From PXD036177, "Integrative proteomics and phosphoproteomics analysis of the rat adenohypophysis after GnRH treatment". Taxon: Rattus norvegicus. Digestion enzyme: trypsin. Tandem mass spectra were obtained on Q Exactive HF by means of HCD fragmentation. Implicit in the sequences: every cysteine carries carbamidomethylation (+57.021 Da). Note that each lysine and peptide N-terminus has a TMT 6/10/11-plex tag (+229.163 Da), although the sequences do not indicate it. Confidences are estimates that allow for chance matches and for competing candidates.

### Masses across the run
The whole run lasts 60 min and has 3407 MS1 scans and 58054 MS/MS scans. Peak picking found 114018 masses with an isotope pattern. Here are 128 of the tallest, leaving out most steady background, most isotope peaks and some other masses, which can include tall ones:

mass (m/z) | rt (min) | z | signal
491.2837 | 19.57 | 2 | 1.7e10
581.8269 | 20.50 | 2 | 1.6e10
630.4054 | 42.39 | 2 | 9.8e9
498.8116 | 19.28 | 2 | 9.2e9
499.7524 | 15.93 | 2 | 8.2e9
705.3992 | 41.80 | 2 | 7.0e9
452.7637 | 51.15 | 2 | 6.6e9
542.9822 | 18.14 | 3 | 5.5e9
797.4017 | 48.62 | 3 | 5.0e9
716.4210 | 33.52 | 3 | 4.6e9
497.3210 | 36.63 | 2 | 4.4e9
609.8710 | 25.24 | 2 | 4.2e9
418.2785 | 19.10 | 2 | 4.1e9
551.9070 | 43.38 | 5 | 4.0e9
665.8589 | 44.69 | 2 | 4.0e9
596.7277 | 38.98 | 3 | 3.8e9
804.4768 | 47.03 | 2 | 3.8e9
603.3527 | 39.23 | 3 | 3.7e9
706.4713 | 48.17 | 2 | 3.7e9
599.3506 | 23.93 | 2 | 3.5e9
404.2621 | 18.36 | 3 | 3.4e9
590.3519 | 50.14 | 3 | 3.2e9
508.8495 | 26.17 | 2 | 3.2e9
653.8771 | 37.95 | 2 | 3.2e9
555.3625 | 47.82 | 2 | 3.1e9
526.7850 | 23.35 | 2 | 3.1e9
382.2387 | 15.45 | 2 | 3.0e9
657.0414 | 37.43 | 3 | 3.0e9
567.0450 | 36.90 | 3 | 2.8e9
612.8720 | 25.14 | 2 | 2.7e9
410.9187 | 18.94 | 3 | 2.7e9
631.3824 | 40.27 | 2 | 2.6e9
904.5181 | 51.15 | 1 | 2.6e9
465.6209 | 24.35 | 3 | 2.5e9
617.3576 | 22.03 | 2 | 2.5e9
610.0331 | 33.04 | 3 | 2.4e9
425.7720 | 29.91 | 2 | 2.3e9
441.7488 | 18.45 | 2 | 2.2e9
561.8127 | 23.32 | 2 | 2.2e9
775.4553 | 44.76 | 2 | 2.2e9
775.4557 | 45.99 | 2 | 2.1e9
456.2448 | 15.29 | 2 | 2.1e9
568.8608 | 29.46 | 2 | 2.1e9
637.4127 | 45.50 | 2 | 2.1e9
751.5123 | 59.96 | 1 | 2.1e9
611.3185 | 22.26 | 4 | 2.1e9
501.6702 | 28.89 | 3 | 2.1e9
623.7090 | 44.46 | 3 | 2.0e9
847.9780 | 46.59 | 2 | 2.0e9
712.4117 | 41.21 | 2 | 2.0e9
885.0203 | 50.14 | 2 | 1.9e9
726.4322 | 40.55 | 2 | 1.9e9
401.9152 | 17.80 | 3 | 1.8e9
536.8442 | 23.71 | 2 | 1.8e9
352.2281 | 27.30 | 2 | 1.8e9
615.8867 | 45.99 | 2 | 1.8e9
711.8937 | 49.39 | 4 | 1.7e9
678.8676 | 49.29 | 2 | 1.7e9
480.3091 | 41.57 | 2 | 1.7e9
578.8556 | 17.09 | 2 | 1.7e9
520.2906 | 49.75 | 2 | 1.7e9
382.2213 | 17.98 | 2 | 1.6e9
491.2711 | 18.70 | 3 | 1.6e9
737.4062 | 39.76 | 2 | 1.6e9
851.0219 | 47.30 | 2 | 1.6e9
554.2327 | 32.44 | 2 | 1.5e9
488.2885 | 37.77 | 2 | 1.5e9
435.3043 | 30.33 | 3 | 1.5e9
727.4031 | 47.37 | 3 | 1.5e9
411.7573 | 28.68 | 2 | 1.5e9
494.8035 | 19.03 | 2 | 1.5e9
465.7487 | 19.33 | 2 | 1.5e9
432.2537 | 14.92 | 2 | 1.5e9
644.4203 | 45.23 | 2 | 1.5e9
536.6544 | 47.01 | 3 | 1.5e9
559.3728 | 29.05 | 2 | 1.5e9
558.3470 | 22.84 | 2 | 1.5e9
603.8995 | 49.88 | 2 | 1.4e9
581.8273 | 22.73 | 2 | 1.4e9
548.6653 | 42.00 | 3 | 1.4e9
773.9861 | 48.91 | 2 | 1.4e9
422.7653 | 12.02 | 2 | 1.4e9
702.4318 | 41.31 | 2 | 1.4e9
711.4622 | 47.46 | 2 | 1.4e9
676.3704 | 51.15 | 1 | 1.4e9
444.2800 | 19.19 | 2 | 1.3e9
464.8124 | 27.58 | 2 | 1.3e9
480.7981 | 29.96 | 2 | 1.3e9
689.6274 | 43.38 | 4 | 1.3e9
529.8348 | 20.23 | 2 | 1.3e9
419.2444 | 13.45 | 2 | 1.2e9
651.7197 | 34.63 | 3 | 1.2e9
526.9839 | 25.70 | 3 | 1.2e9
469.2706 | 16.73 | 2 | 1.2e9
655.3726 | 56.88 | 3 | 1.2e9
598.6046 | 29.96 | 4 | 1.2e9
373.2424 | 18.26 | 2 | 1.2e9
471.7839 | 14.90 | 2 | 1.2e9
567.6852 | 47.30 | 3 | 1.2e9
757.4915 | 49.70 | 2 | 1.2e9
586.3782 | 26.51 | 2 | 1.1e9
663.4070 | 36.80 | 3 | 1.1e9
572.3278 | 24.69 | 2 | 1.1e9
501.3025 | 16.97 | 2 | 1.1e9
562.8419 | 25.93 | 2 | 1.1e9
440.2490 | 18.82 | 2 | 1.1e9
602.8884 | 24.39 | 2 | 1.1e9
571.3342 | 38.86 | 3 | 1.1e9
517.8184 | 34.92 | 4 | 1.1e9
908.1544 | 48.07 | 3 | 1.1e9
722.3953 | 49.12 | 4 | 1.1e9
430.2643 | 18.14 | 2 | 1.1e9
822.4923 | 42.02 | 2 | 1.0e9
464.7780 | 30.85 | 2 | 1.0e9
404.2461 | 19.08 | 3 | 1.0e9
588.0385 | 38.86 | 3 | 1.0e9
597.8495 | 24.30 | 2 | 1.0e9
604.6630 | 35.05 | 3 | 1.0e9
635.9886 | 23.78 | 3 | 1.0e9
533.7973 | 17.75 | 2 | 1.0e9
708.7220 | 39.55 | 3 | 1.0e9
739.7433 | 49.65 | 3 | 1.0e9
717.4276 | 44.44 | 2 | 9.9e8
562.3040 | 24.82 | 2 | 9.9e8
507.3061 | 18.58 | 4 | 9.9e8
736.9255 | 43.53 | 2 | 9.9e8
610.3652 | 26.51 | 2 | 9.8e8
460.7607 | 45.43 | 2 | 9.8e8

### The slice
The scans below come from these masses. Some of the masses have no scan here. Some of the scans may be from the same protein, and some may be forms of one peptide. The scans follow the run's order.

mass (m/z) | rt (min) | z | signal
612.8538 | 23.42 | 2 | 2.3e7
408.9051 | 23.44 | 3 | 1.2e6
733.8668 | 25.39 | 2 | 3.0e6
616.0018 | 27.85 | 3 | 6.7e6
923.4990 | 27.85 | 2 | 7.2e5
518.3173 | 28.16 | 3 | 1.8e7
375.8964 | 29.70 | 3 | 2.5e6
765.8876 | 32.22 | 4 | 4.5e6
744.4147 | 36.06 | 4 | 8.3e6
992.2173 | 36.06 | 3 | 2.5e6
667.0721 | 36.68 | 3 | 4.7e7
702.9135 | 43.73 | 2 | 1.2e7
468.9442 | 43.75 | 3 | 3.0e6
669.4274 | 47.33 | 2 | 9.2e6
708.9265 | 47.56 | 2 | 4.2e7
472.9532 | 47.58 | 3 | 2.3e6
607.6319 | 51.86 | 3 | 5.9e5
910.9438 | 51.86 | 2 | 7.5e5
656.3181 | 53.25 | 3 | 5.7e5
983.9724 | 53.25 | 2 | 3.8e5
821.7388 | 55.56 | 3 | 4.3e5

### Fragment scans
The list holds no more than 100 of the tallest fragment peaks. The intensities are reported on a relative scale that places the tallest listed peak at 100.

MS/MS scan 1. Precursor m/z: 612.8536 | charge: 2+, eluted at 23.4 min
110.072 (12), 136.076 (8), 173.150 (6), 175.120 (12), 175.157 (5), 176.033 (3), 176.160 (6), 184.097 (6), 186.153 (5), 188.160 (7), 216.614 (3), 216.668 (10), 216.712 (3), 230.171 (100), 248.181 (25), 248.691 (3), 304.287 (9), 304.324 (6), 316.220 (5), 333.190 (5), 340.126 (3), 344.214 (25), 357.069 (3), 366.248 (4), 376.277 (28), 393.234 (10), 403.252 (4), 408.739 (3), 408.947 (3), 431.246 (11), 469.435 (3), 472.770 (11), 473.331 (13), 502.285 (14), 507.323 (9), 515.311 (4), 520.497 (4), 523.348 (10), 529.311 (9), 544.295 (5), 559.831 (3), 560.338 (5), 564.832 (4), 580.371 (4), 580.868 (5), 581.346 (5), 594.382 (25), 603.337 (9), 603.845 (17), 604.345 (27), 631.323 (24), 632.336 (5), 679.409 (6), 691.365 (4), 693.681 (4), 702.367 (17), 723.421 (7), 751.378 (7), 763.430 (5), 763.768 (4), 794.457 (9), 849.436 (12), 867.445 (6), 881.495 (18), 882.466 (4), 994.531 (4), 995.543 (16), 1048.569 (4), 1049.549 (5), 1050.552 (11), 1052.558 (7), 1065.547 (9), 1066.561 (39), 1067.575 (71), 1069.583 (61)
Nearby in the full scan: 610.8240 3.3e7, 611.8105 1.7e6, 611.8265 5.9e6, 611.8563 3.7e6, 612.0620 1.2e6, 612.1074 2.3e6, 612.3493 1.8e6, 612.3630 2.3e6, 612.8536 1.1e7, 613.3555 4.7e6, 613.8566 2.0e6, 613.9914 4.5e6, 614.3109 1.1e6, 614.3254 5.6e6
Matched peaks: 376.277 = y1, 523.348 = y2, 594.382 = y3, 723.421 = y4, 794.457 = y5, 881.495 = y6, 344.214 = b1, 431.246 = b2, 502.285 = b3, 631.323 = b4, 702.367 = b5, 849.436 = b6, 316.220 = a1, 403.252 = a2, 603.845 = prec-H2O++, 604.345 = prec-NH3++, 230.171 = cleaved tag
Peptide: NSAEAFK - 0.99
Protein: RING1 and YY1 binding protein (LOC120102351, A0ABK0M3Z6)

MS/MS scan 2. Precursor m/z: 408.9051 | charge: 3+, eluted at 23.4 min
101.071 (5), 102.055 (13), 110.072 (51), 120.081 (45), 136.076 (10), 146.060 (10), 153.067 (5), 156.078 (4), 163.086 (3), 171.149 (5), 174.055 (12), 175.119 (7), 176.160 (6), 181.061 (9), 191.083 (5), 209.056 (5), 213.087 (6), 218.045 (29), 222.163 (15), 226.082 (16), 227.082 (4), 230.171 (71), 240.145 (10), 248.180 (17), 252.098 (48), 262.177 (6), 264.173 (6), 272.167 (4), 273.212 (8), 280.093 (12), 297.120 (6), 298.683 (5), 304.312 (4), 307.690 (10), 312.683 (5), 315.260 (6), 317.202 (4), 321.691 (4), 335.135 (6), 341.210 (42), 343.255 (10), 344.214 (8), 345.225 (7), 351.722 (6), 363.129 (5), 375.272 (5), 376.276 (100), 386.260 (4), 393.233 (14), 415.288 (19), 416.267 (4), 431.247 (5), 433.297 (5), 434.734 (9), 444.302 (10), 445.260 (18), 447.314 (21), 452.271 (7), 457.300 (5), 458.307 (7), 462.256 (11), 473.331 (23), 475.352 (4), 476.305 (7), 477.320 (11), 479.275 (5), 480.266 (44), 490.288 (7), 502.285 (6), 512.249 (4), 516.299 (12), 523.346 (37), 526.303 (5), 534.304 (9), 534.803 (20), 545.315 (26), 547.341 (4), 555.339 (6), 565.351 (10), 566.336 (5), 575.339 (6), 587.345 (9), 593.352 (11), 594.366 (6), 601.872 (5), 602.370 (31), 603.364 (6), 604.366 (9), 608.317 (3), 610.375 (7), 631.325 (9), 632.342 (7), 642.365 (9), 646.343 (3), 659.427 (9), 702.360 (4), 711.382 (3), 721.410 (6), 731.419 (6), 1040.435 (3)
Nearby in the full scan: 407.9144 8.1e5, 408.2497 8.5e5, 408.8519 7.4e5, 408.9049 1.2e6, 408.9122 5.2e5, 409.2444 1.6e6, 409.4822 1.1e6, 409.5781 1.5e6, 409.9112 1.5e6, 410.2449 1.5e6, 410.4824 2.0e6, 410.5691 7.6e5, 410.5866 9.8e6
The same neutral mass as scan 1, in a different charge state and at about the same time. The peaks in common include that scan's b1, b2, b3, b4, b5, y1 and y2.
Matched peaks: 376.276 = y1, 523.346 = y2, 262.177 = y2++, 344.214 = b1, 431.247 = b2, 502.285 = b3, 631.325 = b4, 702.360 = b5, 102.055 = imm E, 120.081 = imm F, 230.171 = cleaved tag
Peptide: NSAEAFK - 0.95
Protein: RING1 and YY1 binding protein (LOC120102351, A0ABK0M3Z6)

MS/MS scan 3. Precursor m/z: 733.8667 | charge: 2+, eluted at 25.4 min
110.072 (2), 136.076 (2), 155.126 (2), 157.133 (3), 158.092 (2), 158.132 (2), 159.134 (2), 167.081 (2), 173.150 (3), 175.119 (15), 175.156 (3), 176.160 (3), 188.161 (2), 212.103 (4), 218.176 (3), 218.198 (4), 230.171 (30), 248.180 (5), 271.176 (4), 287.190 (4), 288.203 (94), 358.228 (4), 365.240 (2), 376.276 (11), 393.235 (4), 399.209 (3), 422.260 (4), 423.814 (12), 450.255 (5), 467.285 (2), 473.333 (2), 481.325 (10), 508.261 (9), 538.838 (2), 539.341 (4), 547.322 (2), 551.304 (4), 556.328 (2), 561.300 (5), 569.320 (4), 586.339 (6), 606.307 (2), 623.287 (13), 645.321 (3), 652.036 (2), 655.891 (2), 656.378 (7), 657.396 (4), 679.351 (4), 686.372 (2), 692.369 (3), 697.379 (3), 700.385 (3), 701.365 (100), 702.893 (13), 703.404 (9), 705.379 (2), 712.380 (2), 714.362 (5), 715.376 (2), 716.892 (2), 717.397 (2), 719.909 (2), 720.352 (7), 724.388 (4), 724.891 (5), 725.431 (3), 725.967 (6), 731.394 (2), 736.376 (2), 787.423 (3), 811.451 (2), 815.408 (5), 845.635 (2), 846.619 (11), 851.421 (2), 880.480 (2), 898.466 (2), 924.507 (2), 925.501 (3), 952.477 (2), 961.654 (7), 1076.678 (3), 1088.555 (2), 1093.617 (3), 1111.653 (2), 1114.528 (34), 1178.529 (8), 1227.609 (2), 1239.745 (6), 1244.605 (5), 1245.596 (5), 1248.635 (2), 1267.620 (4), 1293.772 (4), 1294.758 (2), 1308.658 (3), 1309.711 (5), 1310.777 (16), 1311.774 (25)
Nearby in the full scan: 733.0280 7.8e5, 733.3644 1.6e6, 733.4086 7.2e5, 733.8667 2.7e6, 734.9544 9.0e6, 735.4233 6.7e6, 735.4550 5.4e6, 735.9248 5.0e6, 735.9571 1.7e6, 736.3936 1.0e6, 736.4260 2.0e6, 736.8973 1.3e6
Matched peaks: 175.119 = y1, 288.203 = y2, 287.190 = b1, 450.255 = b2, 551.304 = b3, 714.362 = b4, 815.408 = b5, 1178.529 = b8, 158.092 = y1-NH3, 271.176 = y2-NH3, 851.421 = y7-CH4SO, 952.477 = y8-CH4SO, 1114.528 = b8-CH4SO, 1227.609 = b9-CH4SO, 422.260 = a2, 686.372 = a4, 787.423 = a5, 701.365 = prec-CH4SO++, 136.076 = imm Y, 230.171 = cleaved tag
Peptide: GYTYTM[+15.9949]TDIR picked at isotope +1 - 0.99
Protein: Calpain-6 (Capn6, O88501)

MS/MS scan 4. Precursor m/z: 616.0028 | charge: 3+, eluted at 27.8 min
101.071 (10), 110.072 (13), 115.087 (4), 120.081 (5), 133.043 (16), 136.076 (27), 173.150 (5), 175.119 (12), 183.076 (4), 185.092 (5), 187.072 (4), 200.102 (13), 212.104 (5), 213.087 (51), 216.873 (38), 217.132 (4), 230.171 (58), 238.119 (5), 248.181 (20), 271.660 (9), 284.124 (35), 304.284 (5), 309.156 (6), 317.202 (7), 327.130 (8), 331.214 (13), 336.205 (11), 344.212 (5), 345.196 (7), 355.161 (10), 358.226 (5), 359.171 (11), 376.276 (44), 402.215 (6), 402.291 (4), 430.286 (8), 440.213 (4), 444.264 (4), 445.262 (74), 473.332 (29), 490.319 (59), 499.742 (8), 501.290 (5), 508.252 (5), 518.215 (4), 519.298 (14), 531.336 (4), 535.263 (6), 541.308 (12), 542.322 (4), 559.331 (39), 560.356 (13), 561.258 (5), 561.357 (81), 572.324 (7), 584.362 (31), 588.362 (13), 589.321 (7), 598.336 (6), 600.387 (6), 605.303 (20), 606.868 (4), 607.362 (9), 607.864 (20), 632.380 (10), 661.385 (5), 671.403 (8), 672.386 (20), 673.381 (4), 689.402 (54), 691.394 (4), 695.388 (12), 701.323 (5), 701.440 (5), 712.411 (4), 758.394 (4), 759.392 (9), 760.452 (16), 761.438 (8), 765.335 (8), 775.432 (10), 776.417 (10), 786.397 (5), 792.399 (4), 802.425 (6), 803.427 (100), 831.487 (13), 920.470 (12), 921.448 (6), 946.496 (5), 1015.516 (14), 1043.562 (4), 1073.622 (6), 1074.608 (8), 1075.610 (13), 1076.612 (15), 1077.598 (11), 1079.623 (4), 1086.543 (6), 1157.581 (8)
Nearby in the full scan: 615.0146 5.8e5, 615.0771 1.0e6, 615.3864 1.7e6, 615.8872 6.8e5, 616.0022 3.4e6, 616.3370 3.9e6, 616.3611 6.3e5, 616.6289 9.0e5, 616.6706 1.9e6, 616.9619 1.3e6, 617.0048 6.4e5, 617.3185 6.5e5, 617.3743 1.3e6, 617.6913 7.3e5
Matched peaks: 376.276 = y1, 490.319 = y2, 561.357 = y3, 760.452 = y5, 831.487 = y6, 1043.562 = y8, 317.202 = b1, 445.262 = b2, 803.427 = b5, 1086.543 = b8, 1157.581 = b9, 671.403 = y4-H2O, 672.386 = y4-NH3, 786.397 = b5-NH3, 775.432 = a5, 284.124 = int. PDA, 327.130 = int. NPD, 355.161 = int. PDAA, 359.171 = int. PFN, 101.071 = imm Q, 120.081 = imm F, 230.171 = cleaved tag
Peptide: SQPFNPDAAQANK - 0.99
Protein: Rap guanine nucleotide exchange factor 4 (Rapgef4, D3KR63)

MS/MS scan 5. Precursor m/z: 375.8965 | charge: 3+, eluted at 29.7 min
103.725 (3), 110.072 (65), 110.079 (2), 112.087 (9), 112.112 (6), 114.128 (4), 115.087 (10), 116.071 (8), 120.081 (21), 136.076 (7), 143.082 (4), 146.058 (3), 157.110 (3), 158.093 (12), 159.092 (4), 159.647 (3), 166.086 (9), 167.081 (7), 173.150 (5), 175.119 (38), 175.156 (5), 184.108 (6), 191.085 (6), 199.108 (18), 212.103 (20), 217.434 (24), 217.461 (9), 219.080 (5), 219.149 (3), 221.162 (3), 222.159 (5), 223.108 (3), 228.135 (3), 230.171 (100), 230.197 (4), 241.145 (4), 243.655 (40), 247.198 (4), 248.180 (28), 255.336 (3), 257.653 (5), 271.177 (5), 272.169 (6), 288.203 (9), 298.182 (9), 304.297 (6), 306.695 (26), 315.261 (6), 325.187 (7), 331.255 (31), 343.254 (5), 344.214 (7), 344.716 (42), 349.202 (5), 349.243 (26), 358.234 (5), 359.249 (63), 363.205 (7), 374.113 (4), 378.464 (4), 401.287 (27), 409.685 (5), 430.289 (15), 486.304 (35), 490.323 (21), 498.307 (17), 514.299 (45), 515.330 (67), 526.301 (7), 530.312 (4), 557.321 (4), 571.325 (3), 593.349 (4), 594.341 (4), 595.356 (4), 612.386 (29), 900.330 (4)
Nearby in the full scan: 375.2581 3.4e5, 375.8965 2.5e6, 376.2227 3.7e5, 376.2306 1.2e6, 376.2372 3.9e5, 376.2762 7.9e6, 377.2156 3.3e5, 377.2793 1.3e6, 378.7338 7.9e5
Matched peaks: 175.119 = y1, 288.203 = y2, 401.287 = y3, 515.330 = y4, 612.386 = y5, 306.695 = y5++, 514.299 = b2, 257.653 = b2++, 363.205 = b4++, 157.110 = y1-H2O, 158.093 = y1-NH3, 271.177 = y2-NH3, 498.307 = y4-NH3, 595.356 = y5-NH3, 298.182 = y5-NH3++, 349.243 = a1, 486.304 = a2, 184.108 = int. PN-CO, 212.103 = int. PN, 228.135 = int. NL, 325.187 = int. PNL, 110.072 = imm H, 112.087 = imm R-NH3, 120.081 = imm F, 230.171 = cleaved tag
Peptide: FHPNLLR - 0.99
Protein: Rap guanine nucleotide exchange factor 4 (Rapgef4, D3KR63)

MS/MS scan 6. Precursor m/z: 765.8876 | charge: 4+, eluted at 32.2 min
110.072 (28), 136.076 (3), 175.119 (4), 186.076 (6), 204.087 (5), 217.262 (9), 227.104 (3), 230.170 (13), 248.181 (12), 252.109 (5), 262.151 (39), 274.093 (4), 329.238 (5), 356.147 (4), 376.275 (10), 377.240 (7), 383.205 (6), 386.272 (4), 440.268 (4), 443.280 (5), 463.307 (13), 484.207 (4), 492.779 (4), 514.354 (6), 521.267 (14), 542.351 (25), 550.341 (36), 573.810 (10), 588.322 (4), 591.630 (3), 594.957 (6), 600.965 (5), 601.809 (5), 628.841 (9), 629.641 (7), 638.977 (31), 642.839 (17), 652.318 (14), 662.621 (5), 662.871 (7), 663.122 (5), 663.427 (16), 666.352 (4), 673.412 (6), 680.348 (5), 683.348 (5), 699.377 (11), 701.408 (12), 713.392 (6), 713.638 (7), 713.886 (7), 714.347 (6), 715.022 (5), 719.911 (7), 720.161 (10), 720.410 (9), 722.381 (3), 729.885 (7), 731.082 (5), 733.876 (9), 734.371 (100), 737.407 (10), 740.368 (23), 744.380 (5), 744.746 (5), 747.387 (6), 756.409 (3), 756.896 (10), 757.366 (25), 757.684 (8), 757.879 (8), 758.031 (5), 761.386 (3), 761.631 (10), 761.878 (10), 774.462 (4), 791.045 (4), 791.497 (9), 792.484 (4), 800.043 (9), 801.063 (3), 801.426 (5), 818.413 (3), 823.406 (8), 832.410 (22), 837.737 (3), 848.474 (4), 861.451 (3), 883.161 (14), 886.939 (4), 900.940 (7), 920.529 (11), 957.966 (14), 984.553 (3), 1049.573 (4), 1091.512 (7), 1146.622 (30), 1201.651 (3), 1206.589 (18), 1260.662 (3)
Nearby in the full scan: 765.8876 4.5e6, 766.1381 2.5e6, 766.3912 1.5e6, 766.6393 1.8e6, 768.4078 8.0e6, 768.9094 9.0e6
Matched peaks: 376.275 = y1, 463.307 = y2, 550.341 = y3, 663.427 = y4, 920.529 = y6, 1049.573 = y7, 1146.622 = y8, 573.810 = y8++, 1260.662 = y9, 1091.512 = y16++, 386.272 = b1, 440.268 = b6++, 601.809 = b8++, 683.348 = b9++, 740.368 = b10++, 832.410 = b12++, 900.940 = b13++, 600.965 = b13+++, 957.966 = b14++, 638.977 = b14+++, 714.347 = b16+++, 757.366 = b17+++, 800.043 = b18+++, 837.737 = b19+++, 774.462 = y5-NH3, 733.876 = y11-H2O++, 734.371 = y11-NH3++, 823.406 = b12-H2O++, 761.386 = prec-H2O++++, 761.631 = prec-NH3++++, 227.104 = int. PE, 252.109 = int. HN, 356.147 = int. PEE, 484.207 = int. PEEQ, 110.072 = imm H, 136.076 = imm Y, 230.170 = cleaved tag, 761.878 = prec-NH3++++ 13C
Peptide: RPPGLEYCYNPSHNPEEQLSSK - 0.99
Protein: Fibroblast growth factor receptor 1 (Fgfr1, Q04589)

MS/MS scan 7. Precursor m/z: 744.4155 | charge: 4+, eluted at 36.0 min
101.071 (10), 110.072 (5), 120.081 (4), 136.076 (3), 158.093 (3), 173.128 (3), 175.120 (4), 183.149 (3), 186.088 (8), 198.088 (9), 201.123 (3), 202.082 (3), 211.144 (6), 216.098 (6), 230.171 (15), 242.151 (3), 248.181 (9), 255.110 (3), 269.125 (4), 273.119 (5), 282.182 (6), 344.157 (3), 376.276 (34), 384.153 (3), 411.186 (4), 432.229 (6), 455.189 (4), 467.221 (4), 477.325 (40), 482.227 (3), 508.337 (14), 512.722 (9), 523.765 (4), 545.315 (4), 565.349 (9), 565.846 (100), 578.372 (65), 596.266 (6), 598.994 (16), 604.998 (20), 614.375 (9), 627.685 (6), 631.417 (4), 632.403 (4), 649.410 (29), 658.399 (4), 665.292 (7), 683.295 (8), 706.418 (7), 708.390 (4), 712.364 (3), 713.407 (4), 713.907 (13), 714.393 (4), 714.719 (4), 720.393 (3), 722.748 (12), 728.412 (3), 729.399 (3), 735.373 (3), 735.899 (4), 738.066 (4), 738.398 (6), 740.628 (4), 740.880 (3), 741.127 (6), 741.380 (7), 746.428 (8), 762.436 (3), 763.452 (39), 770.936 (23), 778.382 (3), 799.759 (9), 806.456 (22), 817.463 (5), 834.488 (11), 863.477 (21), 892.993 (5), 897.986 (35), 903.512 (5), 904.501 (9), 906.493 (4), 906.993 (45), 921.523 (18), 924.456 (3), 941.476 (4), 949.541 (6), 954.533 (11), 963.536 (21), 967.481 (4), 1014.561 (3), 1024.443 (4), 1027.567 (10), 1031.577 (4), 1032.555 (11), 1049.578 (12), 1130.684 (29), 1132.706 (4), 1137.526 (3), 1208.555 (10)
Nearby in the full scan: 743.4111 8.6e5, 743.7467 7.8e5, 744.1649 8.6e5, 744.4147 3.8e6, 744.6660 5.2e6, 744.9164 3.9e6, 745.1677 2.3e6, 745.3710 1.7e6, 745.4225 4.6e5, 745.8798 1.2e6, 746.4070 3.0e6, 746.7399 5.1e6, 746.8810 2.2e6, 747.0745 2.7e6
Matched peaks: 376.276 = y1, 477.325 = y2, 578.372 = y3, 649.410 = y4, 763.452 = y5, 834.488 = y6, 921.523 = y7, 1049.578 = y8, 432.229 = b2, 545.315 = b3, 658.399 = b4, 508.337 = b5++, 1130.684 = b6, 565.846 = b6++, 614.375 = b7++, 706.418 = b9++, 770.936 = b10++, 806.456 = b11++, 863.477 = b12++, 906.993 = b13++, 963.536 = b14++, 1027.567 = b15++, 746.428 = y5-NH3, 817.463 = y6-NH3, 903.512 = y7-H2O, 904.501 = y7-NH3, 1031.577 = y8-H2O, 1032.555 = y8-NH3, 897.986 = b13-H2O++, 954.533 = b14-H2O++, 158.093 = int. AN-CO, 173.128 = int. SI-CO, 186.088 = int. AN, 198.088 = int. QS-H2O, 201.123 = int. SI, 202.082 = int. NS, 216.098 = int. QS, 242.151 = int. IQ, 255.110 = int. ANS-H2O, 273.119 = int. ANS, 344.157 = int. SANA, 411.186 = int. PPSE, 482.227 = int. PPSEA, 596.266 = int. PPSEAN, 101.071 = imm Q, 230.171 = cleaved tag
Peptide: SDILKDPPSEANSIQSANATTK - 0.99
Protein: RING1 and YY1 binding protein (LOC120102351, A0ABK0M3Z6)

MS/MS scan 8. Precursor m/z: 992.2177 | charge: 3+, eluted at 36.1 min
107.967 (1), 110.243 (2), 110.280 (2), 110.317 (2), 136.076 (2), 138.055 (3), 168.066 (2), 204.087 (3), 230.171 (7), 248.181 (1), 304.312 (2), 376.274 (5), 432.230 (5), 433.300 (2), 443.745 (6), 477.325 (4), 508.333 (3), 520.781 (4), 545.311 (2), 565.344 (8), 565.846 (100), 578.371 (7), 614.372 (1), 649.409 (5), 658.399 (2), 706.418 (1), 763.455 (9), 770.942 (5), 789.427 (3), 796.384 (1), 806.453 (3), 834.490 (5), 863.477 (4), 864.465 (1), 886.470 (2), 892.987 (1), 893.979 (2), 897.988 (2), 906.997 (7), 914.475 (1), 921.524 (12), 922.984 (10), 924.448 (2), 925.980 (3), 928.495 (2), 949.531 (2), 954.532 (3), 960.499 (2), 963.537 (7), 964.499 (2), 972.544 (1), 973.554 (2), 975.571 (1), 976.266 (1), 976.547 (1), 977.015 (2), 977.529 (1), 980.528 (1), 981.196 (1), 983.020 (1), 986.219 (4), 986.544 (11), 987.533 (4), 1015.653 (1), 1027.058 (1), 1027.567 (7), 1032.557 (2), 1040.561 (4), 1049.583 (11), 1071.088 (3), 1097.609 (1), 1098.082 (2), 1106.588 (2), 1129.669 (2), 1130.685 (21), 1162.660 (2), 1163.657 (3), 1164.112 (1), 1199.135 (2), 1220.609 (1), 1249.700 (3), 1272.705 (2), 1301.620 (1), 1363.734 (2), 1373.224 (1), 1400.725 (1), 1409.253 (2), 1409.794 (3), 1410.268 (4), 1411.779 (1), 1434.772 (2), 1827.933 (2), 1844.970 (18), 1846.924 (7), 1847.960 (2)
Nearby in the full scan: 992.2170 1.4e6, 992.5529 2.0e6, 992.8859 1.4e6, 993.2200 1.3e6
The same neutral mass as scan 7, at another charge and at about the same time. Shared peaks include scan 7's y1, y2, y3, y4, y5, y6, y7 and y8.
Matched peaks: 376.274 = y1, 477.325 = y2, 578.371 = y3, 649.409 = y4, 763.455 = y5, 834.490 = y6, 921.524 = y7, 1049.583 = y8, 1162.660 = y9, 1249.700 = y10, 1363.734 = y11, 1434.772 = y12, 1844.970 = y16, 922.984 = y16++, 432.230 = b2, 545.311 = b3, 658.399 = b4, 1015.653 = b5, 508.333 = b5++, 1130.685 = b6, 565.846 = b6++, 614.372 = b7++, 706.418 = b9++, 770.942 = b10++, 806.453 = b11++, 863.477 = b12++, 906.997 = b13++, 963.537 = b14++, 1027.567 = b15++, 1071.088 = b16++, 1106.588 = b17++, 1199.135 = b19++, 1032.557 = y8-NH3, 1827.933 = y16-NH3, 914.475 = y16-NH3++, 897.988 = b13-H2O++, 954.532 = b14-H2O++, 1097.609 = b17-H2O++, 1098.082 = b17-NH3++, 986.219 = prec-H2O+++, 986.544 = prec-NH3+++, 230.171 = cleaved tag
Peptide: SDILKDPPSEANSIQSANATTK - 0.99
Protein: RING1 and YY1 binding protein (LOC120102351, A0ABK0M3Z6)

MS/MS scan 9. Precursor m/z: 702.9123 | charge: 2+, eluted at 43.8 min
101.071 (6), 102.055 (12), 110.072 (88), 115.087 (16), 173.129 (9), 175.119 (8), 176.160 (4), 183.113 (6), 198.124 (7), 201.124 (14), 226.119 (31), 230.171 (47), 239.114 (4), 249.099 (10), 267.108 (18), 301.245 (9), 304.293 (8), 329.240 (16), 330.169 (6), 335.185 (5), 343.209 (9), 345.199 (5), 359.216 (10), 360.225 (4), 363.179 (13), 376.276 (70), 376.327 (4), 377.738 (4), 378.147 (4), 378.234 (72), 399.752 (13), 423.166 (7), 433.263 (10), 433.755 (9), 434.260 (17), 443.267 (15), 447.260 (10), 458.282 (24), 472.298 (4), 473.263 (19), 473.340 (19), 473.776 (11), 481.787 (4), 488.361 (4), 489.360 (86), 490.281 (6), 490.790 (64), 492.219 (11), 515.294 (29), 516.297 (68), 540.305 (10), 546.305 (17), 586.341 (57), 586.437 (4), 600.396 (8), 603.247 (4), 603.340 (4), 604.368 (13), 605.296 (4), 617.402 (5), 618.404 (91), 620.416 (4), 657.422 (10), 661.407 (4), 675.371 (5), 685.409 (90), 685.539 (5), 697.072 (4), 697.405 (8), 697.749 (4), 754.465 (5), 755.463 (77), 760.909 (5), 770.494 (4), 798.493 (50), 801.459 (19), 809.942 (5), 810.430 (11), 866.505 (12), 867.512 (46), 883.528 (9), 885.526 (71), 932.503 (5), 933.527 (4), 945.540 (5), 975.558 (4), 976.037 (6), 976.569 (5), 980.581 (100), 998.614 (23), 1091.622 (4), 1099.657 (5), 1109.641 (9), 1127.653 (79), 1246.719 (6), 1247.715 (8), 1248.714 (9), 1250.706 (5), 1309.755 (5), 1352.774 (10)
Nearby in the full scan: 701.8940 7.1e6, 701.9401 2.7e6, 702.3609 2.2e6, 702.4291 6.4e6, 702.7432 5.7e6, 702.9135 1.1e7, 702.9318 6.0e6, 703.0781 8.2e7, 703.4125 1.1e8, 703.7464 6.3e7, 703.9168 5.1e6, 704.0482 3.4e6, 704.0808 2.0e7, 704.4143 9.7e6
Matched peaks: 376.276 = y1, 604.368 = y3, 933.527 = y6, 359.216 = b1, 472.298 = b2, 801.459 = b5, 932.503 = b6, 515.294 = y7-NH3++, 102.055 = imm E, 230.171 = cleaved tag
Peptide: ELTLDMPK - 0.90
Protein: Calpain-6 (Capn6, O88501)
Probably co-isolated: VEQVLSLEPQHELK [z=3] - 458.282 = b2, 489.360 = y2, 586.341 = b3, 618.404 = y3, 685.409 = b4, 755.463 = y4, 798.493 = b5, 883.528 = y5, 885.526 = b6, 980.581 = y6, 998.614 = b7, 1127.653 = b8, 1352.774 = b10

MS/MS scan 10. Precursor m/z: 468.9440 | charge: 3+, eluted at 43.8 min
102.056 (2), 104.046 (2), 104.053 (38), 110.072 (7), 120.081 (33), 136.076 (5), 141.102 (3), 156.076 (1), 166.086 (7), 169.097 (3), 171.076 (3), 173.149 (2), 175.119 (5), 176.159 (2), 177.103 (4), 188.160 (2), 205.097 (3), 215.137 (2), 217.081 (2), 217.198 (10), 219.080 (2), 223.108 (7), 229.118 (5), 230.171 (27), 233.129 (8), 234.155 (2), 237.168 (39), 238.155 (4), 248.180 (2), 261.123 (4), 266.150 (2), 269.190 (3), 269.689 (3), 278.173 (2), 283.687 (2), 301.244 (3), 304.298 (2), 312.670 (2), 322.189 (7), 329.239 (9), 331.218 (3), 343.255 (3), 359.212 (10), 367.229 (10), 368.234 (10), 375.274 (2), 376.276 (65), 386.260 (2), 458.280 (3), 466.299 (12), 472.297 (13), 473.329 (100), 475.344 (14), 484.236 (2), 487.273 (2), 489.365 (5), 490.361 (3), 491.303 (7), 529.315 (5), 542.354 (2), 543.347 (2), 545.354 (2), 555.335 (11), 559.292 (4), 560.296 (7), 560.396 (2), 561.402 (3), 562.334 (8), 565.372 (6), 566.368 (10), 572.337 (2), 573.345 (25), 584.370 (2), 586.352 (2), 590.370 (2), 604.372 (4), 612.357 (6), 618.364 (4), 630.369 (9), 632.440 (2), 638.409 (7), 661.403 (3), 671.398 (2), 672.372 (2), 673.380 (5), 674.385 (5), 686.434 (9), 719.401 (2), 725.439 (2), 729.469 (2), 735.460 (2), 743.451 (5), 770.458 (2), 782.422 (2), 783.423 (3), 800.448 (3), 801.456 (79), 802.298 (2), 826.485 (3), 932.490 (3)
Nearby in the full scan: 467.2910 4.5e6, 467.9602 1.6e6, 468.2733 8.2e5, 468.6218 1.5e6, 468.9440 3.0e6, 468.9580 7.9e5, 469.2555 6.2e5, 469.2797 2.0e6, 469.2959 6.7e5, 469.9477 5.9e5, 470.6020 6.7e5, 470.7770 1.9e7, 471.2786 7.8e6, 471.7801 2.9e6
Same neutral mass as scan 9, in a different charge state and at about the same time. The peaks in common include scan 9's b1, b2, b5, b6, y1 and y3.
Matched peaks: 376.276 = y1, 473.329 = y2, 237.168 = y2++, 604.372 = y3, 719.401 = y4, 359.212 = b1, 472.297 = b2, 573.345 = b3, 686.434 = b4, 801.456 = b5, 932.490 = b6, 555.335 = b3-H2O, 331.218 = a1, 545.354 = a3, 215.137 = int. LT, 229.118 = int. LD, 102.056 = imm E, 104.053 = imm M, 230.171 = cleaved tag
Peptide: ELTLDMPK - 0.99
Protein: Calpain-6 (Capn6, O88501)

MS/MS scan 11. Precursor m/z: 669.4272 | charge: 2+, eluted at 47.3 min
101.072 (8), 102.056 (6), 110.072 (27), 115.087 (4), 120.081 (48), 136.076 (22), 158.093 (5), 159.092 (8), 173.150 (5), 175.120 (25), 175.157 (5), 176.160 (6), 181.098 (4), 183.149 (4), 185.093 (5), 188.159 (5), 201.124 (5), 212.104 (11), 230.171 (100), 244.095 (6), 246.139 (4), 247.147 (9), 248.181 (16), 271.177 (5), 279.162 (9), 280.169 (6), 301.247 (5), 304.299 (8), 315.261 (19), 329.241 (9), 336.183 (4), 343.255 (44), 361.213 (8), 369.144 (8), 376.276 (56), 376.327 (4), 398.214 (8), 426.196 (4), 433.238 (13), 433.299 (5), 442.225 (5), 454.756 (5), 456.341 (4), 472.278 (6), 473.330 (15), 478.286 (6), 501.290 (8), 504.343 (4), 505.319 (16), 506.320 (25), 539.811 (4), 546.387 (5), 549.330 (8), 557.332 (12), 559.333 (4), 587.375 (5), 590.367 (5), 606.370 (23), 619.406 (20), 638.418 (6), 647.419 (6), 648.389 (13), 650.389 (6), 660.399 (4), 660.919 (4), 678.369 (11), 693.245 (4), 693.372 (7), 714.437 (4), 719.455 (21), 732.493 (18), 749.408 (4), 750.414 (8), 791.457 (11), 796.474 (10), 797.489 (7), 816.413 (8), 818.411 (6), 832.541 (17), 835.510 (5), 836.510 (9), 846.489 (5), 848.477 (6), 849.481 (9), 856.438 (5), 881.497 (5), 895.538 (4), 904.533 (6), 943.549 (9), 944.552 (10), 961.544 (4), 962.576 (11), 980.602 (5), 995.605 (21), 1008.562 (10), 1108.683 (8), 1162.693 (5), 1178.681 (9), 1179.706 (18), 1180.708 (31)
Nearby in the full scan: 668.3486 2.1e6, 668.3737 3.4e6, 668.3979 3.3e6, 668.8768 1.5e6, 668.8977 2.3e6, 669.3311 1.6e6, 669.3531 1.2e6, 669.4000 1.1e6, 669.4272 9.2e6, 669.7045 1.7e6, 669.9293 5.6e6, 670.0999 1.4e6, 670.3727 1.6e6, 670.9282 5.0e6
Matched peaks: 376.276 = y1, 505.319 = y2, 606.370 = y3, 719.455 = y4, 832.541 = y5, 995.605 = y6, 343.255 = b1, 506.320 = b2, 619.406 = b3, 732.493 = b4, 962.576 = b6, 315.261 = a1, 660.919 = prec-NH3++, 102.056 = imm E, 136.076 = imm Y, 230.171 = cleaved tag
Peptide: LYLLTEK - 0.99
Protein: Thiopurine S-methyltransferase (Tpmt, Q9Z0T0)

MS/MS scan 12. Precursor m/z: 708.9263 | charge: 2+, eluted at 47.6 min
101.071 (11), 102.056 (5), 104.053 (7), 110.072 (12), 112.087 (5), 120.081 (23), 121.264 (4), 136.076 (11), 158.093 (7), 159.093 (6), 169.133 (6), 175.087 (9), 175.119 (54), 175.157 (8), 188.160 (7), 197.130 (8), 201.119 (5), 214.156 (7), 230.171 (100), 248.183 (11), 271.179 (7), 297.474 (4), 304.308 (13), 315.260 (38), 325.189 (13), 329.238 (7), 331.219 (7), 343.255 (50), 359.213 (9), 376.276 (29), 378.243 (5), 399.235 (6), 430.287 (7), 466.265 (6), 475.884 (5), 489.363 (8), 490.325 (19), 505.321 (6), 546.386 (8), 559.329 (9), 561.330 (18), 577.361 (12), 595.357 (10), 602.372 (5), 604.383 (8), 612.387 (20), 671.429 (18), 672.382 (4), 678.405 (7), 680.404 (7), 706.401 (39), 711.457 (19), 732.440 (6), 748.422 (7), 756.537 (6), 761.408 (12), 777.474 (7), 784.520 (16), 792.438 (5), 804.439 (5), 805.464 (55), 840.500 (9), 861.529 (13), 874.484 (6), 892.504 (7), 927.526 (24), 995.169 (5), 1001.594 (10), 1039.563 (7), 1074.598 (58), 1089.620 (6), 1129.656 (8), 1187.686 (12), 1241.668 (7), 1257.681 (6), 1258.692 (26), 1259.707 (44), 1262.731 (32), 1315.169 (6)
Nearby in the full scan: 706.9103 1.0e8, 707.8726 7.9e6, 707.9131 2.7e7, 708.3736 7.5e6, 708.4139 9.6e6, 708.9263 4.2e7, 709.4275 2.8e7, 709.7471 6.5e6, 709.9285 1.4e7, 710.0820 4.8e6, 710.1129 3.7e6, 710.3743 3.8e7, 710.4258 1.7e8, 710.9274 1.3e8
Matched peaks: 175.119 = y1, 612.387 = y5, 711.457 = y6, 840.500 = y7, 927.526 = y8, 1074.598 = y9, 343.255 = b1, 490.325 = b2, 577.361 = b3, 706.401 = b4, 805.464 = b5, 1001.594 = b7, 1129.656 = b8, 158.093 = y1-NH3, 271.179 = y2-NH3, 399.235 = y3-NH3, 595.357 = y5-NH3, 315.260 = a1, 678.405 = a4, 777.474 = a5, 169.133 = int. VP-CO, 197.130 = int. VP, 325.189 = int. PVQ, 101.071 = imm Q, 102.056 = imm E, 112.087 = imm R-NH3, 120.081 = imm F, 230.171 = cleaved tag
Peptide: IFSEVPVQLR - 0.99
Protein: Calpain-6 (Capn6, O88501)

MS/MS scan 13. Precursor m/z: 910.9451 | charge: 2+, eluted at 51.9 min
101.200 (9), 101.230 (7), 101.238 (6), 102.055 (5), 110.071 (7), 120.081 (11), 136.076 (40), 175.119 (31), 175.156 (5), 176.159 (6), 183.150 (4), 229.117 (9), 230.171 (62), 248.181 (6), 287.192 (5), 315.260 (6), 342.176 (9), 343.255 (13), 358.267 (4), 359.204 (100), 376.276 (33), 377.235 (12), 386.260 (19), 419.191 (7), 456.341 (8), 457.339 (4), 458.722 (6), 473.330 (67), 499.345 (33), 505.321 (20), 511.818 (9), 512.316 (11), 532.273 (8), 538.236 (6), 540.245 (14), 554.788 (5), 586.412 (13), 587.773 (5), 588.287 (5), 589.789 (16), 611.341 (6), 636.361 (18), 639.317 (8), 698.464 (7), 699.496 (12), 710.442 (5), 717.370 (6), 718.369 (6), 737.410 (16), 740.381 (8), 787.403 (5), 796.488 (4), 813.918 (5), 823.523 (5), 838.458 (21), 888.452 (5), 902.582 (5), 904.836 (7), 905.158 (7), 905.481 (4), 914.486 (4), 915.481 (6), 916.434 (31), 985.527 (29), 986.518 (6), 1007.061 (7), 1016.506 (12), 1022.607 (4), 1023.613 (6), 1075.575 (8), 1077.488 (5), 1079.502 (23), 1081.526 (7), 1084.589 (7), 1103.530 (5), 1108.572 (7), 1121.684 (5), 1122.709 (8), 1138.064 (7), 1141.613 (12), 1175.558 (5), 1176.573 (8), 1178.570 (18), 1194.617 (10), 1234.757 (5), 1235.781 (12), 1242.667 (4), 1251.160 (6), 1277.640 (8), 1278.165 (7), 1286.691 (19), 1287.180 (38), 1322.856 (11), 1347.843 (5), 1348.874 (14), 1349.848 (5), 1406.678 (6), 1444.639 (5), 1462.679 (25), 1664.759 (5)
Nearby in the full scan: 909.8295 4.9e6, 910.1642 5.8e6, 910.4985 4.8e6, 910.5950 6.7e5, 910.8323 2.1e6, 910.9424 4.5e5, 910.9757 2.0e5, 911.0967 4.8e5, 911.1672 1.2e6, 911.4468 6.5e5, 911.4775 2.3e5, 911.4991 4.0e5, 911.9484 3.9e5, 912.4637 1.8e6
Matched peaks: 175.119 = y1, 359.204 = y3, 718.369 = y6, 1444.639 = y12, 377.235 = b1, 611.341 = b3, 740.381 = b4, 1016.506 = b6, 1103.530 = b7, 1462.679 = b10, 342.176 = y3-NH3, 916.434 = y8-H2O, 458.722 = y8-H2O++, 512.316 = a2, 102.055 = imm E, 120.081 = imm F, 136.076 = imm Y, 230.171 = cleaved tag
Peptide: FYAEFESLMDPSR - 0.99
Protein: Rap guanine nucleotide exchange factor 4 (Rapgef4, D3KR63)

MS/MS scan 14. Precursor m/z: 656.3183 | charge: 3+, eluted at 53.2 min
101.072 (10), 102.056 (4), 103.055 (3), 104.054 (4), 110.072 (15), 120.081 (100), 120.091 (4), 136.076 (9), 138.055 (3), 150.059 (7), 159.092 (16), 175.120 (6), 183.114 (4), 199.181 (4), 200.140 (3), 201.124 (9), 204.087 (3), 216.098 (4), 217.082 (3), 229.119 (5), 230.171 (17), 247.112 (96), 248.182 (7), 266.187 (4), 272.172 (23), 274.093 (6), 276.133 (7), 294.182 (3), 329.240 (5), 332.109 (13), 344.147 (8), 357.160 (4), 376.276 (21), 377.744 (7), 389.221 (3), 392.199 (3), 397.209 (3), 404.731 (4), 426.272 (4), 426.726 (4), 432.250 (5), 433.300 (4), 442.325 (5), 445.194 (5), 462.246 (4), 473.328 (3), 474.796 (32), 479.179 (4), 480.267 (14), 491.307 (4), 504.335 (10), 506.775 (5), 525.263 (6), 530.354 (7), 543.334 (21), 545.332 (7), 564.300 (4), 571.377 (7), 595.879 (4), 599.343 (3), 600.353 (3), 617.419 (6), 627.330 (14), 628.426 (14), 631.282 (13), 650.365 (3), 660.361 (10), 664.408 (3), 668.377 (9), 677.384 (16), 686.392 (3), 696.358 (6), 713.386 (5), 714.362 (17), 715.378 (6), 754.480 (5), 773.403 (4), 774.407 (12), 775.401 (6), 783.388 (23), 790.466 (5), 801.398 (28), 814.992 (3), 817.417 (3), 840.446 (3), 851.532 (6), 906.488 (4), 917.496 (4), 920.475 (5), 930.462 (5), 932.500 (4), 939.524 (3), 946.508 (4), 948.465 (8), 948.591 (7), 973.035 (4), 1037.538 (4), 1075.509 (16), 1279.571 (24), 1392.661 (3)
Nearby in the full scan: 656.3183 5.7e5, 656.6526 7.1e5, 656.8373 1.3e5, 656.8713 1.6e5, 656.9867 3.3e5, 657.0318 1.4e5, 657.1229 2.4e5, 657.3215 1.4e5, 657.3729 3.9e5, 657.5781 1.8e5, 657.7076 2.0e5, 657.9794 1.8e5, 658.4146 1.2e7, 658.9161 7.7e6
Matched peaks: 150.059 = y1, 247.112 = y2, 480.267 = b2, 627.330 = b3, 714.362 = b4, 801.398 = b5, 948.465 = b6, 1279.571 = b9, 1392.661 = b10, 357.160 = y3-H2O, 696.358 = b4-H2O, 783.388 = b5-H2O, 930.462 = b6-H2O, 599.343 = a3, 773.403 = a5, 920.475 = a6, 332.109 = int. TDD, 344.147 = int. DDI, 445.194 = int. TDDI, 479.179 = int. FTDD, 101.072 = imm Q, 104.054 = imm M, 120.081 = imm F, 136.076 = imm Y, 230.171 = cleaved tag
Peptide: SYFSSFTDDIISQPM - 0.99
Protein: Mitochondrial import receptor subunit TOM70 (Tomm70, Q75Q39)

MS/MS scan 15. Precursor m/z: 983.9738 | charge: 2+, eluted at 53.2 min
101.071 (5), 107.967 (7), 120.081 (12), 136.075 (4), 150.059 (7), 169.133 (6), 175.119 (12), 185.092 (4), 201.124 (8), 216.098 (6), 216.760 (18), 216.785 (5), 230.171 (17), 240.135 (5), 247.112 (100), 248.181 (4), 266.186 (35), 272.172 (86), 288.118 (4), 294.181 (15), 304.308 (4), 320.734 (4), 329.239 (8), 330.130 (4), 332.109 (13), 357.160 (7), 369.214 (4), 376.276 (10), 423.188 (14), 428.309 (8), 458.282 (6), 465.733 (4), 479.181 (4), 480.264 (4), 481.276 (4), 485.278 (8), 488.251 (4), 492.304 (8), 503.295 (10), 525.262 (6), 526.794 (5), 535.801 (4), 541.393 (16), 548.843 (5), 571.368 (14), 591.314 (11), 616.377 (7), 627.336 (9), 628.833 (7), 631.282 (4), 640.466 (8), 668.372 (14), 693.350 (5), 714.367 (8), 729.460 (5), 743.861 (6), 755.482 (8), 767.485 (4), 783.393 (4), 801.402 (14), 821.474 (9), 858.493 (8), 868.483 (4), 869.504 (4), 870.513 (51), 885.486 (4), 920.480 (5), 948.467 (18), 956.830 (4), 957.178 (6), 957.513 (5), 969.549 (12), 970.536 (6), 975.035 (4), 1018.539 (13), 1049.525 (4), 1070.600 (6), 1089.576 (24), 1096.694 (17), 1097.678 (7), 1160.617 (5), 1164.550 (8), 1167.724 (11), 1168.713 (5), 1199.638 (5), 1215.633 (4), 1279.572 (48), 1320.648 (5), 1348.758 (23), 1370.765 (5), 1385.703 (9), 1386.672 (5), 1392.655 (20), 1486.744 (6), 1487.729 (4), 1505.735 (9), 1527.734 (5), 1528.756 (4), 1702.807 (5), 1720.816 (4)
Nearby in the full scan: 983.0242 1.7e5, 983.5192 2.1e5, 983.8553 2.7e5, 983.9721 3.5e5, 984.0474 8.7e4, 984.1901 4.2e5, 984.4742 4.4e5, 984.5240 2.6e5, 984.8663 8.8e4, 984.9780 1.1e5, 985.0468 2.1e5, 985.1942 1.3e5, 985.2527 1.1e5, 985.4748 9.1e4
The same neutral mass as scan 14, in a different charge state and at about the same time. The peaks in common include that scan's b3, b4, b5, b6, b9, b10, y1 and y2.
Matched peaks: 150.059 = y1, 247.112 = y2, 480.264 = b2, 627.336 = b3, 714.367 = b4, 801.402 = b5, 948.467 = b6, 1049.525 = b7, 1164.550 = b8, 1279.572 = b9, 1392.655 = b10, 1505.735 = b11, 1720.816 = b13, 357.160 = y3-H2O, 783.393 = b5-H2O, 1487.729 = b11-H2O, 1702.807 = b13-H2O, 332.109 = int. TDD, 423.188 = int. SSFT, 479.181 = int. FTDD, 101.071 = imm Q, 120.081 = imm F, 136.075 = imm Y, 230.171 = cleaved tag
Peptide: SYFSSFTDDIISQPM - 0.99
Protein: Mitochondrial import receptor subunit TOM70 (Tomm70, Q75Q39)

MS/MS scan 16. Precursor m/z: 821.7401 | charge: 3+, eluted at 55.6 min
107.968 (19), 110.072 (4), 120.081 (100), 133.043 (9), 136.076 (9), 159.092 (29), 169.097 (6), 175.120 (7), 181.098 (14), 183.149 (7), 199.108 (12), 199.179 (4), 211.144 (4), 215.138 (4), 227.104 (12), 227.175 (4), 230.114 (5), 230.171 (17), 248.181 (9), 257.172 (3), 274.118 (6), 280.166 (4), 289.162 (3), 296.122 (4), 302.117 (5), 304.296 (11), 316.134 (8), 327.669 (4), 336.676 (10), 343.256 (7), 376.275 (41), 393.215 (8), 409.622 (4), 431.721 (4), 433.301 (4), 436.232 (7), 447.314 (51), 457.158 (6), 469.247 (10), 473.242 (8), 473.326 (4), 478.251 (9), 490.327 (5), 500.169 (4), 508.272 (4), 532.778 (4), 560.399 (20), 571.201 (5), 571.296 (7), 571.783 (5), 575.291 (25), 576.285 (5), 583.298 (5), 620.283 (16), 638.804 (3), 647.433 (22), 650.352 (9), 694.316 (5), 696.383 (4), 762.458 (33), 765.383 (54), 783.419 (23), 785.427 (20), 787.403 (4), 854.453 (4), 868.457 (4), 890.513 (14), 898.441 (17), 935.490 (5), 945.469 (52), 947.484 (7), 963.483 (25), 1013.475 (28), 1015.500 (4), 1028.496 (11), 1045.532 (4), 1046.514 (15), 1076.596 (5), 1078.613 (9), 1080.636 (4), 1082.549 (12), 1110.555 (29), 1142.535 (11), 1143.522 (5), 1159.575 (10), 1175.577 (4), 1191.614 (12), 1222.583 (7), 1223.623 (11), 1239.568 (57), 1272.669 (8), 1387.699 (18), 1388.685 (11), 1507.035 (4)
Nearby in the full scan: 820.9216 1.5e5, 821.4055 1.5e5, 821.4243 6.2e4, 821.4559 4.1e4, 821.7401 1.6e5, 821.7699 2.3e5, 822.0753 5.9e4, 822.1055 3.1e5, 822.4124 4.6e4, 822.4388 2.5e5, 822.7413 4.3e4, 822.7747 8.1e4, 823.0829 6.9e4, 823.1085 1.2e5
Matched peaks: 175.120 = y1, 289.162 = y2, 436.232 = y3, 583.298 = y4, 696.383 = y5, 783.419 = y6, 898.441 = y7, 1013.475 = y8, 1239.568 = y10, 620.283 = y10++, 343.256 = b1, 490.327 = b2, 650.352 = b3, 765.383 = b4, 963.483 = b6, 1110.555 = b7, 1223.623 = b8, 945.469 = b6-H2O, 935.490 = a6, 457.158 = int. PEN[+0.9840]D, 120.081 = imm F, 133.043 = imm C(cam), 230.171 = cleaved tag
Peptide: LFCDPTFLPEN[+0.9840]DSLFFNR picked at isotope +1 - 0.90
Protein: Calpain-6 (Capn6, O88501)

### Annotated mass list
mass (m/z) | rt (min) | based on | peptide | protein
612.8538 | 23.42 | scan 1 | NSAEAFK | RING1 and YY1 binding protein (A0ABK0M3Z6)
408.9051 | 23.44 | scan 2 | NSAEAFK | RING1 and YY1 binding protein (A0ABK0M3Z6)
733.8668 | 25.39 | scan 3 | GYTYTM[+15.9949]TDIR picked at isotope +1 | Capn6
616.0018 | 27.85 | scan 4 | SQPFNPDAAQANK | Rapgef4
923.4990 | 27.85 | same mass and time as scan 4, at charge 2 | SQPFNPDAAQANK | Rapgef4
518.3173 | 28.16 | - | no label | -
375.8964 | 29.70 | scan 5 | FHPNLLR | Rapgef4
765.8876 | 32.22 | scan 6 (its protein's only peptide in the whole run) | RPPGLEYCYNPSHNPEEQLSSK | Fgfr1 (rests on one peptide)
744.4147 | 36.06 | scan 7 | SDILKDPPSEANSIQSANATTK | RING1 and YY1 binding protein (A0ABK0M3Z6)
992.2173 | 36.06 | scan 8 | SDILKDPPSEANSIQSANATTK | RING1 and YY1 binding protein (A0ABK0M3Z6)
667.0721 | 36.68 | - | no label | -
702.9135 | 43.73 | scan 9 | ELTLDMPK | Capn6
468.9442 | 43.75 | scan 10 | ELTLDMPK | Capn6
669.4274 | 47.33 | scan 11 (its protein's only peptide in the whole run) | LYLLTEK | Tpmt (rests on one peptide)
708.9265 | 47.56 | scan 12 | IFSEVPVQLR | Capn6
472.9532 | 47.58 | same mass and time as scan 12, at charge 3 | IFSEVPVQLR | Capn6
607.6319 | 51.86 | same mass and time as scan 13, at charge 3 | FYAEFESLMDPSR | Rapgef4
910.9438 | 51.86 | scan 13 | FYAEFESLMDPSR | Rapgef4
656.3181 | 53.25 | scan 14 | SYFSSFTDDIISQPM | Tomm70
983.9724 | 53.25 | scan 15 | SYFSSFTDDIISQPM | Tomm70
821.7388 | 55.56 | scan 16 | LFCDPTFLPEN[+0.9840]DSLFFNR picked at isotope +1 | Capn6

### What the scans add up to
- Scans 1, 2, 7 and 8: 2 peptides of RING1 and YY1 binding protein (LOC120102351, A0ABK0M3Z6). These scans cover residues 119-125 and 200-221 of its 313 residues.
- Scans 3, 9, 10, 12 and 16: 4 peptides of Calpain-6 (Capn6, O88501). These scans cover residues 26-43, 251-260 and 486-503 of its 641 residues.
- Scans 4, 5 and 13: 3 peptides of Rap guanine nucleotide exchange factor 4 (Rapgef4, D3KR63). These scans cover residues 47-53, 892-904 and 966-978 of its 1011 residues.